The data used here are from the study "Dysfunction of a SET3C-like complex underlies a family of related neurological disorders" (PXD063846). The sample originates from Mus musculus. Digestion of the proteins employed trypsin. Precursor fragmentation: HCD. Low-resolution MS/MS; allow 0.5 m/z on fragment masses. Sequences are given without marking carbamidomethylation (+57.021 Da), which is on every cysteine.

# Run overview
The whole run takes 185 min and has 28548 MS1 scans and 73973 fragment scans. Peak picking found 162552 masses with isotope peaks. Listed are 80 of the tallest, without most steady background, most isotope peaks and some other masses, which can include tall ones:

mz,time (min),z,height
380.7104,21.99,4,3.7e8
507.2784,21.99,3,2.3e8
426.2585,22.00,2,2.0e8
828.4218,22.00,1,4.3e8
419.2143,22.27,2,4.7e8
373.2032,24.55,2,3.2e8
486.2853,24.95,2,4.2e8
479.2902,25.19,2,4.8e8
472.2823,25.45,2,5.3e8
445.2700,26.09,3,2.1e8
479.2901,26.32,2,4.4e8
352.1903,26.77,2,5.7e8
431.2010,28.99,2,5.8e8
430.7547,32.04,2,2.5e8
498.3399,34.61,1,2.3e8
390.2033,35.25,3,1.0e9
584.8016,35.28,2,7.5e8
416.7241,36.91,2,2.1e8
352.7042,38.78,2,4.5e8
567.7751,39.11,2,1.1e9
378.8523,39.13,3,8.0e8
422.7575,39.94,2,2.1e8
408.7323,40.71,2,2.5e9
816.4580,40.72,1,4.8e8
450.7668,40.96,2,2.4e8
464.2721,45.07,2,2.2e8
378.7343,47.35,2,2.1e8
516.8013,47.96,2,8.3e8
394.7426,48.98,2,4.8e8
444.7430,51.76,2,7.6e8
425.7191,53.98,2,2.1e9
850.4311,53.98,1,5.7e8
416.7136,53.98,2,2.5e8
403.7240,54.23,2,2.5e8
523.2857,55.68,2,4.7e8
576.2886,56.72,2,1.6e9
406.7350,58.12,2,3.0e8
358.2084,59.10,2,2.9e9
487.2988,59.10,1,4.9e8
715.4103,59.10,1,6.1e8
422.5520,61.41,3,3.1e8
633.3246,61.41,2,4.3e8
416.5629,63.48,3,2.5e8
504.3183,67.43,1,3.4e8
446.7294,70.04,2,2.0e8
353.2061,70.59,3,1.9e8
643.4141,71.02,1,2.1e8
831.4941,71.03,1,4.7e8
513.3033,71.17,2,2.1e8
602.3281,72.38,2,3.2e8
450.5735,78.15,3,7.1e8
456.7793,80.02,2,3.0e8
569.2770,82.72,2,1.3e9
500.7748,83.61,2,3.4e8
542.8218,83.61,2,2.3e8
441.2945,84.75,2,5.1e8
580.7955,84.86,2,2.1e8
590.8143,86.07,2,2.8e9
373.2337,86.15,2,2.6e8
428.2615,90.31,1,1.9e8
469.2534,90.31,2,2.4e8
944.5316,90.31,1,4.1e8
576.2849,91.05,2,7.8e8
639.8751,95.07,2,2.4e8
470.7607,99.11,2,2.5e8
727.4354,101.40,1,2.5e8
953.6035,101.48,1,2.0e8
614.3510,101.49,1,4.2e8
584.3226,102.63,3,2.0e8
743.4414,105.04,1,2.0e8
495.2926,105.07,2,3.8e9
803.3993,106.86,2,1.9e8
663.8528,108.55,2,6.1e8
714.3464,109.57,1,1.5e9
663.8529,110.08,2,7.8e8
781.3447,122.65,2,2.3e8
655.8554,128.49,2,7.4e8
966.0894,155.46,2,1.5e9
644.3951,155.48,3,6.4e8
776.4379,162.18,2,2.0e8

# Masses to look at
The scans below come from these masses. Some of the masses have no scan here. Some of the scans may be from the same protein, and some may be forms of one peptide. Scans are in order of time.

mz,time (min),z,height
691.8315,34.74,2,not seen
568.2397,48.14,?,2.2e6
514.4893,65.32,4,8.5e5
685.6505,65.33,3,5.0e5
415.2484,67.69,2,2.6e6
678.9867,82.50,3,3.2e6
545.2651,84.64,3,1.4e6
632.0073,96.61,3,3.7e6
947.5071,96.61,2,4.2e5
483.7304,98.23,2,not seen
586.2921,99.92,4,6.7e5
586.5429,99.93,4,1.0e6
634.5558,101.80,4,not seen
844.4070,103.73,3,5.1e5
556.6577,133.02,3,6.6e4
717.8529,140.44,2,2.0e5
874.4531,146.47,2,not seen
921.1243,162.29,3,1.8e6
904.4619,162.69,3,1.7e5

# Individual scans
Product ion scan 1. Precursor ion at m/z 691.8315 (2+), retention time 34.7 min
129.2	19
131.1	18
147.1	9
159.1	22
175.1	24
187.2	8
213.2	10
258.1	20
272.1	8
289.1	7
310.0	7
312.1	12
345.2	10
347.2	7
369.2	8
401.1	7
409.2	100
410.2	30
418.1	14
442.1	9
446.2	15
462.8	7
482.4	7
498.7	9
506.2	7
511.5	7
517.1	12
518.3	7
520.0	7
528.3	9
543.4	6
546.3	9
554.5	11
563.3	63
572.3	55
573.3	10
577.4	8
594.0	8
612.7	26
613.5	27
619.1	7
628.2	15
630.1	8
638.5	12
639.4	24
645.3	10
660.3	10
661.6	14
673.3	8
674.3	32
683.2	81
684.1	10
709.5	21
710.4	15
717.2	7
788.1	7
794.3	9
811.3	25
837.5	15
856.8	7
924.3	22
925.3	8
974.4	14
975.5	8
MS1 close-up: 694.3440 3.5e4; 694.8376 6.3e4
Ranked matches:
- SAVSNSQHYPHR - confident
Fragment ions:
a_2+: 131.1
b_2+: 159.1
y_1+: 175.1
b_3+: 258.1
y_2+: 312.1
b_4+: 345.2
y_3+: 409.2
y_3+ iso1: 410.2
b_5-NH3+: 442.1
y_7++: 462.8
b_6-H2O+: 528.3
b_6+: 546.3
y_9++: 563.3
y_4+: 572.3
y_4+ iso1: 573.3
y_10++: 612.7
b_7+: 674.3
precursor-H2O++: 683.2
b_8-NH3+: 794.3
b_8+: 811.3
y_6+: 837.5
y_7+: 924.3
y_7+ iso1: 925.3
b_9+: 974.4
b_9+ iso1: 975.5

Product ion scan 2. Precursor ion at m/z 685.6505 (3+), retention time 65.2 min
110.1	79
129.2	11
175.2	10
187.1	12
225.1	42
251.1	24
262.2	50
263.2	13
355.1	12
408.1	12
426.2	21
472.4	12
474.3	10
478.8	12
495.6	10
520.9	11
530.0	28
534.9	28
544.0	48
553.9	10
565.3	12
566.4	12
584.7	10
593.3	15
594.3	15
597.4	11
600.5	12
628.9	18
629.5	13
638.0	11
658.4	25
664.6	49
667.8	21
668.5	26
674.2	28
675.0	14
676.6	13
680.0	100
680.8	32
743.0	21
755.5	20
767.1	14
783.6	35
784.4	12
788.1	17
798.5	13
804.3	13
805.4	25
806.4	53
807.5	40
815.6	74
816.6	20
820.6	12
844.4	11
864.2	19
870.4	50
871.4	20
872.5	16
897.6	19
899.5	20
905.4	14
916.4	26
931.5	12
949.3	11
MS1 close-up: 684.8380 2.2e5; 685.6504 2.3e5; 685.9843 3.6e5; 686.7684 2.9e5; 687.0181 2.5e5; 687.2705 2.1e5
Ranked matches:
- HSSNPPLESHVGW[Trp->Kynurenin]VM[Oxidation]DSR - probable
Fragment ions:
immonium H: 110.1
y_1+: 175.2
b_2+: 225.1
y_2+: 262.2
b_4-H2O+: 408.1
b_4+: 426.2
b_10++: 544.0
y_9++: 553.9
b_11++: 593.3
y_10++: 597.4
precursor-H2O+++: 680.0
y_13++: 767.1
y_14++: 815.6
b_8-H2O+: 844.4
y_7+: 870.4
y_7+ iso1: 871.4
b_16++: 897.6
y_16++: 916.4
b_9+: 949.3

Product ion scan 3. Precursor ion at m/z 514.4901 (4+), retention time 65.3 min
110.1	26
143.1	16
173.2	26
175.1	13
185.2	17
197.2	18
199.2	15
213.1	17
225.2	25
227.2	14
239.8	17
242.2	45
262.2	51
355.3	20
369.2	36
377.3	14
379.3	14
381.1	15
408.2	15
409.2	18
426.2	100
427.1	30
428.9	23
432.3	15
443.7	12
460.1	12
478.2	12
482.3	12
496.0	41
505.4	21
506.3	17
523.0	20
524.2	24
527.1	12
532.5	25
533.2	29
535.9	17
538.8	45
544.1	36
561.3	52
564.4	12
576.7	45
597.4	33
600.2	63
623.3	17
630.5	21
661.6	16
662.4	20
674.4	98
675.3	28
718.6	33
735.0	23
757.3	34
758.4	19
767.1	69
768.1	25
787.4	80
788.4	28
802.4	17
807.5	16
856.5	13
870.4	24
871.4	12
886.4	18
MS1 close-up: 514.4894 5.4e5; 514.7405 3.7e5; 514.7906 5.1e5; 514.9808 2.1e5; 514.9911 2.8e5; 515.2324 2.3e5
Same neutral mass as scan 2, in a different charge state and at about the same time. The peaks in common include scan 2's b_2+, b_4+, y_1+, y_2+, y_7+, y_10++ and y_13++.
Ranked matches:
- HSSNPPLESHVGW[Trp->Kynurenin]VM[Oxidation]DSR - probable
Fragment ions:
immonium H: 110.1
y_1+: 175.1
a_2+: 197.2
b_2+: 225.2
y_2+: 262.2
y_3+: 377.3
b_4-H2O+: 408.2
b_4+: 426.2
b_4+ iso1: 427.1
y_4+: 524.2
b_10++ or y_14+++: 544.1
y_10++: 597.4
y_5+: 623.3
y_12++: 718.6
y_13++: 767.1
y_7+: 870.4
y_7+ iso1: 871.4

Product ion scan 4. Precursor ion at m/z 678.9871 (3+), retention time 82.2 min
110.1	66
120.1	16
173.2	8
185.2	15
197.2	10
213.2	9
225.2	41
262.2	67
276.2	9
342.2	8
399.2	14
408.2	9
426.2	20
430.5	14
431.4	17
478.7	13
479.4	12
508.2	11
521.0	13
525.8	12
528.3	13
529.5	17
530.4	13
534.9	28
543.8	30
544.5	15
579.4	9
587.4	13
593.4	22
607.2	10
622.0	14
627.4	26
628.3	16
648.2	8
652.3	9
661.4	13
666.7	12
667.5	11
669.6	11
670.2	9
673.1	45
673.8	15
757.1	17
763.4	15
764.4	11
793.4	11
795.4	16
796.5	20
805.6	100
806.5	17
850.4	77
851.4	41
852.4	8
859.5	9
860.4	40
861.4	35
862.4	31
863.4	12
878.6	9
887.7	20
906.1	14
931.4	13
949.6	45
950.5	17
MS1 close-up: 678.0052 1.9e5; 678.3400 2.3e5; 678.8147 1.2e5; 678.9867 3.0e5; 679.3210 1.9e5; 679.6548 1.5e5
Against scan 2, this peptide measures about 19.99 Da lighter. Shared peaks include that scan's b_2+, b_4+, b_11++ and y_2+. Shifted by that mass, divided by the ion's charge: that scan's b_16++ to 887.7, y_7+ to 850.4, y_10++ to 587.4, y_13++ to 757.1, y_14++ to 805.6.
Ranked matches:
- HSSNPPLESHVGWVMDSR - confident
Fragment ions:
immonium H: 110.1
a_2+: 197.2
b_2+: 225.2
y_2+: 262.2
b_4-H2O+: 408.2
b_4+: 426.2
y_4+: 508.2
b_10-H2O++ or y_9-H2O++: 534.9
y_9++ or b_10++: 543.8
y_10++: 587.4
b_11++: 593.4
y_5+: 607.2
b_12++: 622.0
y_11++: 652.3
precursor-H2O+++: 673.1
y_13++: 757.1
y_6+: 793.4
y_14++: 805.6
y_7+: 850.4
y_7+ iso1: 851.4
b_16-H2O++: 878.6
b_16++: 887.7
y_16++: 906.1

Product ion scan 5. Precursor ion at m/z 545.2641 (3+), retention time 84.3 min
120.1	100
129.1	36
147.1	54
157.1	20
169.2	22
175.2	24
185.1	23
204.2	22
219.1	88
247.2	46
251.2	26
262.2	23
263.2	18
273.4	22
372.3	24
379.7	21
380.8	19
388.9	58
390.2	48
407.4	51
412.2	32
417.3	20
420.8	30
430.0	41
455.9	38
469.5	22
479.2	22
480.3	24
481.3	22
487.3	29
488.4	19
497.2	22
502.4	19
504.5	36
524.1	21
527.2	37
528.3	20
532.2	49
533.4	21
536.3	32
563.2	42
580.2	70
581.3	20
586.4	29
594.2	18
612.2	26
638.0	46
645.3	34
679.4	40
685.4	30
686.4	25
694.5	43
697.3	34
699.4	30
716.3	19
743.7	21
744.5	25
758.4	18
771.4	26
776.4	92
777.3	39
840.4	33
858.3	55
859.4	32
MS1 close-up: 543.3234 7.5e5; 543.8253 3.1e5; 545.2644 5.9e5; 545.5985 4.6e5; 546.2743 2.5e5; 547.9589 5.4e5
Ranked matches:
- FVIHCNSPVW[Trp->Kynurenin]GADK - probable
Fragment ions:
immonium F: 120.1
y_1+: 147.1
a_2+: 219.1
b_2+: 247.2
y_2+: 262.2
y_7++: 388.9
y_4+: 390.2
b_7++: 430.0
b_4-H2O+: 479.2
b_4+: 497.2
y_5+: 580.2
y_5+ iso1: 581.3
y_11++: 638.0
y_6+: 679.4
y_12++: 694.5
b_13++: 744.5
y_7-H2O+: 758.4
b_6+: 771.4
y_7+: 776.4
y_7+ iso1: 777.3
b_7+: 858.3
b_7+ iso1: 859.4

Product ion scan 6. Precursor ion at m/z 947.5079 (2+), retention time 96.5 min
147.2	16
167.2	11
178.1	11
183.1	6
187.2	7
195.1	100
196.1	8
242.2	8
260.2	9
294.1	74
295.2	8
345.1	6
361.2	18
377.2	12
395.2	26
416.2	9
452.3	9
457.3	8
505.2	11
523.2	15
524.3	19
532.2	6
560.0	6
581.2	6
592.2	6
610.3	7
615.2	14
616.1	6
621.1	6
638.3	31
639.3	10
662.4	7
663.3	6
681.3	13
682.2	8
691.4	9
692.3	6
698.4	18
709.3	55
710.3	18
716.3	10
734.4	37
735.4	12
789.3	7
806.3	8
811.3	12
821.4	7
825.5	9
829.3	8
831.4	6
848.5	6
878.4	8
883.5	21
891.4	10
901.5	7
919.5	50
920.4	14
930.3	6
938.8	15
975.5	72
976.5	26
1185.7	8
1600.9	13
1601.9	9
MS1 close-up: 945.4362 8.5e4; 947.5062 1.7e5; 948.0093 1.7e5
Ranked matches:
- GHVTQDAPIPGSPLYTIK - confident
Fragment ions:
y_1+: 147.2
a_2+: 167.2
b_2+: 195.1
y_2-H2O+: 242.2
y_2+: 260.2
b_3+: 294.1
y_3+: 361.2
b_4-H2O+: 377.2
b_4+: 395.2
b_5-H2O+: 505.2
b_5+: 523.2
y_4+: 524.3
a_6+: 610.3
b_6+: 638.3
b_6+ iso1: 639.3
a_7+: 681.3
b_7-H2O+: 691.4
b_7+: 709.3
b_7+ iso1: 710.3
y_6-H2O+: 716.3
y_6+: 734.4
y_6+ iso1: 735.4
b_8-NH3+: 789.3
b_8+: 806.3
y_7+: 821.4
y_8+: 878.4
b_9-H2O+: 901.5
b_9+: 919.5
b_9+ iso1: 920.4
precursor-H2O++: 938.8
y_9+: 975.5
y_9+ iso1: 976.5
y_11+: 1185.7
y_15+: 1600.9
y_15+ iso1: 1601.9

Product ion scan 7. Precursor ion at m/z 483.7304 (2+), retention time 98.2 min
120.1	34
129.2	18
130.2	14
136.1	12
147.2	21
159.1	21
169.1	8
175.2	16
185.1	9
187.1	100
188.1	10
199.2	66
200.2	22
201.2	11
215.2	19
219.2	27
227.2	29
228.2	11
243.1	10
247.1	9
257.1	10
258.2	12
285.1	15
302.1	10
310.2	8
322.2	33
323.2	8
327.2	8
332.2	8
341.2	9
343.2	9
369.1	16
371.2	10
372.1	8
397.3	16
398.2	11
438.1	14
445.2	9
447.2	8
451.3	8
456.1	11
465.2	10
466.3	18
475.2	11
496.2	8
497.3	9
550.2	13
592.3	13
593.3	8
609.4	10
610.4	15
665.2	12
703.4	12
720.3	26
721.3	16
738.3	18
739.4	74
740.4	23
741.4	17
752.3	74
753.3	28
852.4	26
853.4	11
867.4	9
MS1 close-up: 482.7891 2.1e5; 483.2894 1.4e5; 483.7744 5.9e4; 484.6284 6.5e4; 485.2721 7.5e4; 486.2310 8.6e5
Ranked matches:
- DVSDLDFR - likely
Fragment ions:
immonium F: 120.1
y_1+: 175.2
a_2+: 187.1
b_2+: 215.2
b_3+: 302.1
y_2+: 322.2
y_4+: 550.2
y_5+: 665.2
y_6+: 752.3
y_6+ iso1: 753.3

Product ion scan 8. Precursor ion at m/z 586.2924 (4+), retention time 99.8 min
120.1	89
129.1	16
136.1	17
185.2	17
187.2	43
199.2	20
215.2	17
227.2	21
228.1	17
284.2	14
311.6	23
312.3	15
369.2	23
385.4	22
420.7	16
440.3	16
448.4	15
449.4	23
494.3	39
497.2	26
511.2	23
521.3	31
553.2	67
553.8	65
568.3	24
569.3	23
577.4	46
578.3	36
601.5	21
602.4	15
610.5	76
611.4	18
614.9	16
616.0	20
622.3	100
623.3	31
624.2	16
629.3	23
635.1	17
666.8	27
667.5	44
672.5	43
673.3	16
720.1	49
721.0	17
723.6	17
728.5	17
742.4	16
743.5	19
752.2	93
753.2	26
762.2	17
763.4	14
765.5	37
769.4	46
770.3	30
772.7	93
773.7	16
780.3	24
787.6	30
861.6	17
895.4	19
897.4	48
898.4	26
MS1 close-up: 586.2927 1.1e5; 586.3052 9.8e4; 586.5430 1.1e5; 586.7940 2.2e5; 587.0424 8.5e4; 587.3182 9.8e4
Ranked matches:
- HQDLQFAGLLNPLDSPHHM[Oxidation]R - likely
- HQDLQFAGILNPLDSPHHM[Oxidation]R - unlikely
These differ only by I and L, which have the same mass.
Fragment ions for the first candidate:
immonium F: 120.1
b_5++: 311.6
b_6++: 385.4
b_7++: 420.7
y_7++: 448.4
b_8++: 449.4
b_4+: 494.3
y_9++ or b_10-H2O++: 553.2
y_10++: 610.5
b_5+: 622.3
b_5+ iso1: 623.3
y_11++: 666.8
y_12++ or b_19+++: 723.6
y_13++: 752.2
b_6+: 769.4
b_6+ iso1: 770.3
y_6+: 780.3
y_14++: 787.6
y_7+: 895.4
b_8+: 897.4
b_8+ iso1: 898.4

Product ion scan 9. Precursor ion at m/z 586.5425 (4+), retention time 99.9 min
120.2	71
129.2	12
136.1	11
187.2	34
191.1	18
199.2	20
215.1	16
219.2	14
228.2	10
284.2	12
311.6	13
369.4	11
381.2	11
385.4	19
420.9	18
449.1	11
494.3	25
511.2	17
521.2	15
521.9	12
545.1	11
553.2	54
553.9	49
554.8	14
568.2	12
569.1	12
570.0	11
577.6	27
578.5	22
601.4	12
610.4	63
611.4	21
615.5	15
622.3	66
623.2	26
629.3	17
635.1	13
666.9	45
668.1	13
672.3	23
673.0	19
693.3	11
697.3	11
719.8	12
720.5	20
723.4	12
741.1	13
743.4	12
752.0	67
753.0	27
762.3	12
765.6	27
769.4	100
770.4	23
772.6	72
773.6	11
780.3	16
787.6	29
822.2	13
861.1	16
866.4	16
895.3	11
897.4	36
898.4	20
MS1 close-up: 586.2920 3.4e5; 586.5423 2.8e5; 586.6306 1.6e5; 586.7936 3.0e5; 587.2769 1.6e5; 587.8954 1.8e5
Ranked matches:
- HQDLQFAGILNPLDSPHHM[Oxidation]R at M+1 - possible
- HQDLQFAGLLNPLDSPHHM[Oxidation]R at M+1 - possible
These differ only by I and L, which have the same mass.
Fragment ions for the first candidate:
immonium F: 120.2
b_3++: 191.1
b_3+: 381.2
b_6++: 385.4
b_7++: 420.9
b_4+: 494.3
y_9++ or b_10-H2O++: 553.2
y_10++: 610.4
b_5+: 622.3
b_5+ iso1: 623.2
y_11++: 666.9
y_5+: 693.3
y_12++ or b_19+++: 723.4
y_13++: 752.0
b_6+: 769.4
b_6+ iso1: 770.4
y_6+: 780.3
y_14++: 787.6
y_15++: 861.1
y_7+: 895.3
b_8+: 897.4
b_8+ iso1: 898.4

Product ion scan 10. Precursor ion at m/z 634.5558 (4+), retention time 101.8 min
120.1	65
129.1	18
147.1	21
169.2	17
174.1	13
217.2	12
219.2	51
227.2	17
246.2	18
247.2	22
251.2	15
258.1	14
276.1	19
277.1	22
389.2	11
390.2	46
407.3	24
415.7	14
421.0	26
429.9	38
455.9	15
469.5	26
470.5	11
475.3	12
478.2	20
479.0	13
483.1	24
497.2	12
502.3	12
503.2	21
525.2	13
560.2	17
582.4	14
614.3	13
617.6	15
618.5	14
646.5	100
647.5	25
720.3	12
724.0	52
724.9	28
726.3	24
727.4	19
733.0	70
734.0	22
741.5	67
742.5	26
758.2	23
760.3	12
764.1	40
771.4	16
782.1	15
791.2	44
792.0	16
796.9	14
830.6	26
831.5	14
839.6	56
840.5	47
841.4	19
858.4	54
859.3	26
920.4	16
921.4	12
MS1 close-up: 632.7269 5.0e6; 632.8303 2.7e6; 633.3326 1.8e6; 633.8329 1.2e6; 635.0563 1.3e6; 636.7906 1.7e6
Against scan 5, this peptide measures about 901.42 Da heavier. The peaks in common include that scan's b_2+, b_4+, b_6+, b_7+, b_7++ and y_1+. Moved by the same mass, divided by the ion's charge: scan 5's y_7++ to 839.6 (y_14++ here).
Ranked matches:
- FVIHCNSPVW[Trp->Kynurenin]GADKCEELLEK - probable
Fragment ions:
immonium F: 120.1
y_1-H2O+: 129.1
y_1+: 147.1
a_2+: 219.2
b_2+: 247.2
y_2-H2O+: 258.1
y_2+: 276.1
y_3+: 389.2
b_7++: 429.9
b_8++: 478.2
b_4+: 497.2
y_4+: 502.3
y_14+++: 560.2
y_11++: 646.5
y_12++: 741.5
y_6+: 760.3
b_6+: 771.4
y_13++: 791.2
y_14++: 839.6
b_7+: 858.4
b_7+ iso1: 859.3
y_7+: 920.4
y_7+ iso1: 921.4

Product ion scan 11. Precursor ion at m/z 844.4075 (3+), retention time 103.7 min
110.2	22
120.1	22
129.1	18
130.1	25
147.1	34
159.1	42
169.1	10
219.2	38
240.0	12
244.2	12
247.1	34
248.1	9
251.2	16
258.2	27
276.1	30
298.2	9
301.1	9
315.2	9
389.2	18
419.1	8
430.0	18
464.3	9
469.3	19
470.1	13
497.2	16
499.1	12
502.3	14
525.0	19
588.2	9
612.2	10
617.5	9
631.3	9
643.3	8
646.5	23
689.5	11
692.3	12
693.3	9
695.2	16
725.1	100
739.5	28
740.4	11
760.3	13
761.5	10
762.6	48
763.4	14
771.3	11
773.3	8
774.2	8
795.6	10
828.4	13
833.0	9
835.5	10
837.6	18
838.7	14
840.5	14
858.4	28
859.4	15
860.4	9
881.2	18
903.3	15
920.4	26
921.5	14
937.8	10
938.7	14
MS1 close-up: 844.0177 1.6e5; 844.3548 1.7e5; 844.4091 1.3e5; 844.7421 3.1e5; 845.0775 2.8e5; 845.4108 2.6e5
Against scan 10, this peptide measures about 3.99 Da lighter. Shared peaks include scan 10's b_7+, y_1+, y_2+, y_3+, y_4+, y_6+, y_7+ and y_11++. Moved by the same mass, divided by the ion's charge: scan 10's y_12++ to 739.5, y_14++ to 837.6.
Ranked matches:
- FVIHCNSPVWGADKCEELLEK - confident
Fragment ions:
immonium H: 110.2
y_1-H2O+: 129.1
y_1-NH3+: 130.1
y_1+: 147.1
immonium W: 159.1
a_2+: 219.2
b_2+: 247.1
y_2-H2O+: 258.2
y_2+: 276.1
y_3+: 389.2
a_4+ or b_8-H2O++: 469.3
b_4+: 497.2
y_4+: 502.3
y_5+: 631.3
y_11++: 646.5
y_18+++: 725.1
y_12++: 739.5
y_6+: 760.3
y_19+++: 762.6
b_6+: 771.3
y_14++: 837.6
b_7+: 858.4
b_7+ iso1: 859.4
y_15++: 881.2
y_7+: 920.4
y_7+ iso1: 921.5

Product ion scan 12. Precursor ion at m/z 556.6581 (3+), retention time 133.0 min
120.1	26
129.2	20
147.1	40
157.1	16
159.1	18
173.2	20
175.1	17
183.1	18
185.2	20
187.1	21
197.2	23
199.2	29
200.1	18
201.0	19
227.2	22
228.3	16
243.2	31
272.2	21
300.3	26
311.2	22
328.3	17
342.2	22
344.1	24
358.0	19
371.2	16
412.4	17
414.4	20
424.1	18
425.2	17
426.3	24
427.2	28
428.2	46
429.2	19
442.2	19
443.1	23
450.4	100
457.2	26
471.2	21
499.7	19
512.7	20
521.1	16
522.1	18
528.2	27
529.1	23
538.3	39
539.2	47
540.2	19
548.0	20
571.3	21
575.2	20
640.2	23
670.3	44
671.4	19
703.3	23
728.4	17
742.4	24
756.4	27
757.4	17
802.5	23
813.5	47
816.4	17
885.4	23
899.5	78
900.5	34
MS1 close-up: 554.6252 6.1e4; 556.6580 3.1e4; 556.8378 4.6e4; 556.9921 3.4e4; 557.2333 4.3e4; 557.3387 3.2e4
Ranked matches:
- Q[Deamidated]AQIEVVPSASALIIK - probable
- QAQ[Deamidated]IEVVPSASALIIK - unlikely
The peaks do not settle the modification site.
Fragment ions for the first candidate:
y_1+: 147.1
b_2-H2O+: 183.1
b_2+: 201.0
b_3-H2O+: 311.2
b_4+: 442.2
y_9++: 450.4
y_10++: 499.7
b_10++: 512.7
y_5-H2O+: 539.2
y_5-H2O+ iso1: 540.2
b_5+: 571.3
b_6+ or y_13++: 670.3
y_8+: 802.5
y_9+: 899.5
y_9+ iso1: 900.5

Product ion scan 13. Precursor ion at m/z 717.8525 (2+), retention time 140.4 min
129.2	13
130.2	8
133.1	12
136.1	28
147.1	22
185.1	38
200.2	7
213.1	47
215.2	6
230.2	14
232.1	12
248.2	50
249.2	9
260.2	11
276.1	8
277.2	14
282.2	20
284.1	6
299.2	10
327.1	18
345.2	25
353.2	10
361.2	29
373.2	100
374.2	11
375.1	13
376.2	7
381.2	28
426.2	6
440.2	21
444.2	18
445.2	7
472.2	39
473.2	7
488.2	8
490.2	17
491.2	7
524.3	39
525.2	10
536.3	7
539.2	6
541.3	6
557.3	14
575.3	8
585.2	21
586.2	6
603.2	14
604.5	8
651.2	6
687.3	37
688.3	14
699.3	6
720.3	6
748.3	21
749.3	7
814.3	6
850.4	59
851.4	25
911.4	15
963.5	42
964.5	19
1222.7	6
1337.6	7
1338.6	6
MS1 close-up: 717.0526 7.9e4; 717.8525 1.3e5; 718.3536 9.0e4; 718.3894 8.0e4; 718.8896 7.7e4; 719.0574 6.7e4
Ranked matches:
- PDCVLYYYLTK - confident
Fragment ions:
immonium Y: 136.1
y_1+: 147.1
a_2+: 185.1
b_2+: 213.1
y_2-H2O+: 230.2
y_2+: 248.2
a_3+: 345.2
y_3+: 361.2
b_3+: 373.2
b_3+ iso1: 374.2
a_4+: 444.2
b_4+: 472.2
b_4+ iso1: 473.2
y_4+: 524.3
y_4+ iso1: 525.2
a_5+: 557.3
b_5+: 585.2
b_5+ iso1: 586.2
y_5+: 687.3
y_5+ iso1: 688.3
a_6+: 720.3
b_6+: 748.3
b_6+ iso1: 749.3
y_6+: 850.4
y_6+ iso1: 851.4
b_7+: 911.4
y_7+: 963.5
y_7+ iso1: 964.5
y_9+: 1222.7
y_10+: 1337.6
y_10+ iso1: 1338.6

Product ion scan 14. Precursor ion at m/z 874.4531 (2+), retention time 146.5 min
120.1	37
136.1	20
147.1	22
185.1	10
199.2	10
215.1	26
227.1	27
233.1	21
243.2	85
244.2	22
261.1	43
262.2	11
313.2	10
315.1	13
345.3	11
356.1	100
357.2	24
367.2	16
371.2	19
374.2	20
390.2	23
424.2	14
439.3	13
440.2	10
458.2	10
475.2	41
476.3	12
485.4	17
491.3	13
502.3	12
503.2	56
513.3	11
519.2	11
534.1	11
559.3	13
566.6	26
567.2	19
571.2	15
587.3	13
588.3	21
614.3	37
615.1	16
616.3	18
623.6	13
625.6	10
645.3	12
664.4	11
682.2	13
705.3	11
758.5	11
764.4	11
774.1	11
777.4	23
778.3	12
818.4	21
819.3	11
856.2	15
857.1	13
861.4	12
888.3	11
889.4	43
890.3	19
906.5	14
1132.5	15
Ranked matches:
- LELFLPEEYPMAAPK - confident
Fragment ions:
immonium F: 120.1
immonium Y: 136.1
y_1+: 147.1
a_2+: 215.1
y_2-NH3+: 227.1
b_2+: 243.2
y_2+: 244.2
y_3+: 315.1
b_3+: 356.1
b_3+ iso1: 357.2
a_4+: 475.2
b_4+: 503.2
a_5+: 588.3
y_6+: 614.3
y_6+ iso1: 615.1
b_5+: 616.3
y_7+: 777.4
y_7+ iso1: 778.3
y_8-NH3+: 889.4
y_8-NH3+ iso1: 890.3
y_8+: 906.5
y_10+: 1132.5

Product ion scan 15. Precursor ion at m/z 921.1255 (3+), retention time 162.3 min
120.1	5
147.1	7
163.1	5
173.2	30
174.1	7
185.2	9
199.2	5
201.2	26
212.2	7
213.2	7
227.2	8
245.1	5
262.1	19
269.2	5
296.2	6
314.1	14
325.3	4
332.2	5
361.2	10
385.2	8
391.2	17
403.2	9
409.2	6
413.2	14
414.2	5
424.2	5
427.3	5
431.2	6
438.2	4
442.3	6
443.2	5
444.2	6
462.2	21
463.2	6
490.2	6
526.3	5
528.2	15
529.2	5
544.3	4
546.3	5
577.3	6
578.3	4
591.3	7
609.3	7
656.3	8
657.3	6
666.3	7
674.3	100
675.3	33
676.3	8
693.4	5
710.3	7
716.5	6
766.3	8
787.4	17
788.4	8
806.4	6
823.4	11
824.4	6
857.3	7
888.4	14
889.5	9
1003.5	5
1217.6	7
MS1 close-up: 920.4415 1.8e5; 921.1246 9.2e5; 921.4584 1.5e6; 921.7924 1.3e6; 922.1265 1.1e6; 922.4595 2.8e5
Ranked matches:
- SIW[Trp->Kynurenin]AFGPDATGPNILVDDTLPSEVDK - probable
Fragment ions:
immonium F: 120.1
y_1+: 147.1
a_2+: 173.2
b_2+: 201.2
y_2-NH3+: 245.1
y_2+: 262.1
y_3+: 361.2
b_3+: 391.2
b_4-H2O+: 444.2
b_4+: 462.2
b_4+ iso1: 463.2
y_4+: 490.2
y_5+: 577.3
b_5-H2O+: 591.3
b_5+: 609.3
y_6-H2O+: 656.3
b_6+: 666.3
y_6+: 674.3
y_6+ iso1: 675.3
b_14++: 716.5
y_7+: 787.4
y_7+ iso1: 788.4
y_8+: 888.4
y_8+ iso1: 889.5
y_9+: 1003.5
y_11+: 1217.6

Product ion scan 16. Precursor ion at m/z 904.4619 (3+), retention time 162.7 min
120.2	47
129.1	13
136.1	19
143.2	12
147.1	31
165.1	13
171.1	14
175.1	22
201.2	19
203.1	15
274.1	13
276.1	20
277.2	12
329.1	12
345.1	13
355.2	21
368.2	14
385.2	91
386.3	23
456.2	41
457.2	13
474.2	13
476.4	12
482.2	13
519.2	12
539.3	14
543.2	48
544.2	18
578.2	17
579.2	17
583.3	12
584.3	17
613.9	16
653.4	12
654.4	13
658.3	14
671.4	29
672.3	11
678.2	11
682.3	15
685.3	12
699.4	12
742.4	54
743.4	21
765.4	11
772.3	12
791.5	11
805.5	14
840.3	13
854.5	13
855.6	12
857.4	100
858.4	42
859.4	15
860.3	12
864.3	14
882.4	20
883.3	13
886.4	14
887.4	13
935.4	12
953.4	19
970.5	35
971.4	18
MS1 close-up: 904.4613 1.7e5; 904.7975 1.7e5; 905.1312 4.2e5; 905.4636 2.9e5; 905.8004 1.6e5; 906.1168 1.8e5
Ranked matches:
- VAGTW[Trp->Kynurenin]YSLAMAASDISLLDAQSAPLR - probable
Fragment ions:
immonium Y: 136.1
a_2+: 143.2
b_2+: 171.1
y_1+: 175.1
b_4+: 329.1
y_3-NH3+: 368.2
y_3+: 385.2
y_3+ iso1: 386.3
y_4+: 456.2
y_4+ iso1: 457.2
b_5+: 519.2
y_5+: 543.2
y_5+ iso1: 544.2
y_6-H2O+: 653.4
y_6+: 671.4
y_6+ iso1: 672.3
b_6+: 682.3
y_7+: 742.4
y_8+: 857.4
y_8+ iso1: 858.4
b_8+: 882.4
b_8+ iso1: 883.3
b_9-H2O+: 935.4
b_9+: 953.4
y_9+: 970.5
y_9+ iso1: 971.4

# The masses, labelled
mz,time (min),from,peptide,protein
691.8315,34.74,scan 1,SAVSNSQHYPHR,-
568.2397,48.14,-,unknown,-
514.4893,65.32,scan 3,HSSNPPLESHVGW[Trp->Kynurenin]VM[Oxidation]DSR,-
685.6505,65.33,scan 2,HSSNPPLESHVGW[Trp->Kynurenin]VM[Oxidation]DSR,-
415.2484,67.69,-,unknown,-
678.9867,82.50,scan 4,HSSNPPLESHVGWVMDSR,-
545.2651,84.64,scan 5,FVIHCNSPVW[Trp->Kynurenin]GADK,Macroh2a1
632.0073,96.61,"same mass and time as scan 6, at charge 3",GHVTQDAPIPGSPLYTIK,Eftud2
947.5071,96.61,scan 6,GHVTQDAPIPGSPLYTIK,Eftud2
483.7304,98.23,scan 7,DVSDLDFR (uncertain),-
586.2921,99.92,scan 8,HQDLQFAGLLNPLDSPHHM[Oxidation]R (I or L uncertain),-
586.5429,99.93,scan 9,HQDLQFAGILNPLDSPHHM[Oxidation]R at M+1 (I or L uncertain),-
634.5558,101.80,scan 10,FVIHCNSPVW[Trp->Kynurenin]GADKCEELLEK,Macroh2a1
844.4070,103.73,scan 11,FVIHCNSPVWGADKCEELLEK,Macroh2a1
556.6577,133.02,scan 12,Q[Deamidated]AQIEVVPSASALIIK (site uncertain),Rpl12
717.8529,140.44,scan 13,PDCVLYYYLTK,-
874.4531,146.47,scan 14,LELFLPEEYPMAAPK,Ube2n
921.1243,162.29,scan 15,SIW[Trp->Kynurenin]AFGPDATGPNILVDDTLPSEVDK,Eftud2
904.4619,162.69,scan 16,VAGTW[Trp->Kynurenin]YSLAMAASDISLLDAQSAPLR,"LGB of Bos taurus, a contaminant"

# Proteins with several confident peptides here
- Scans 5, 10 and 11: 2 peptides of Core histone macro-H2A.1 (Macroh2a1, Q9QZQ8). These scans cover residues 269-289 of its 369 residues.
- Scans 6 and 15: 2 peptides of 116 kDa U5 small nuclear ribonucleoprotein component (Eftud2, O08810). These scans cover residues 730-755 and 854-871 of its 971 residues.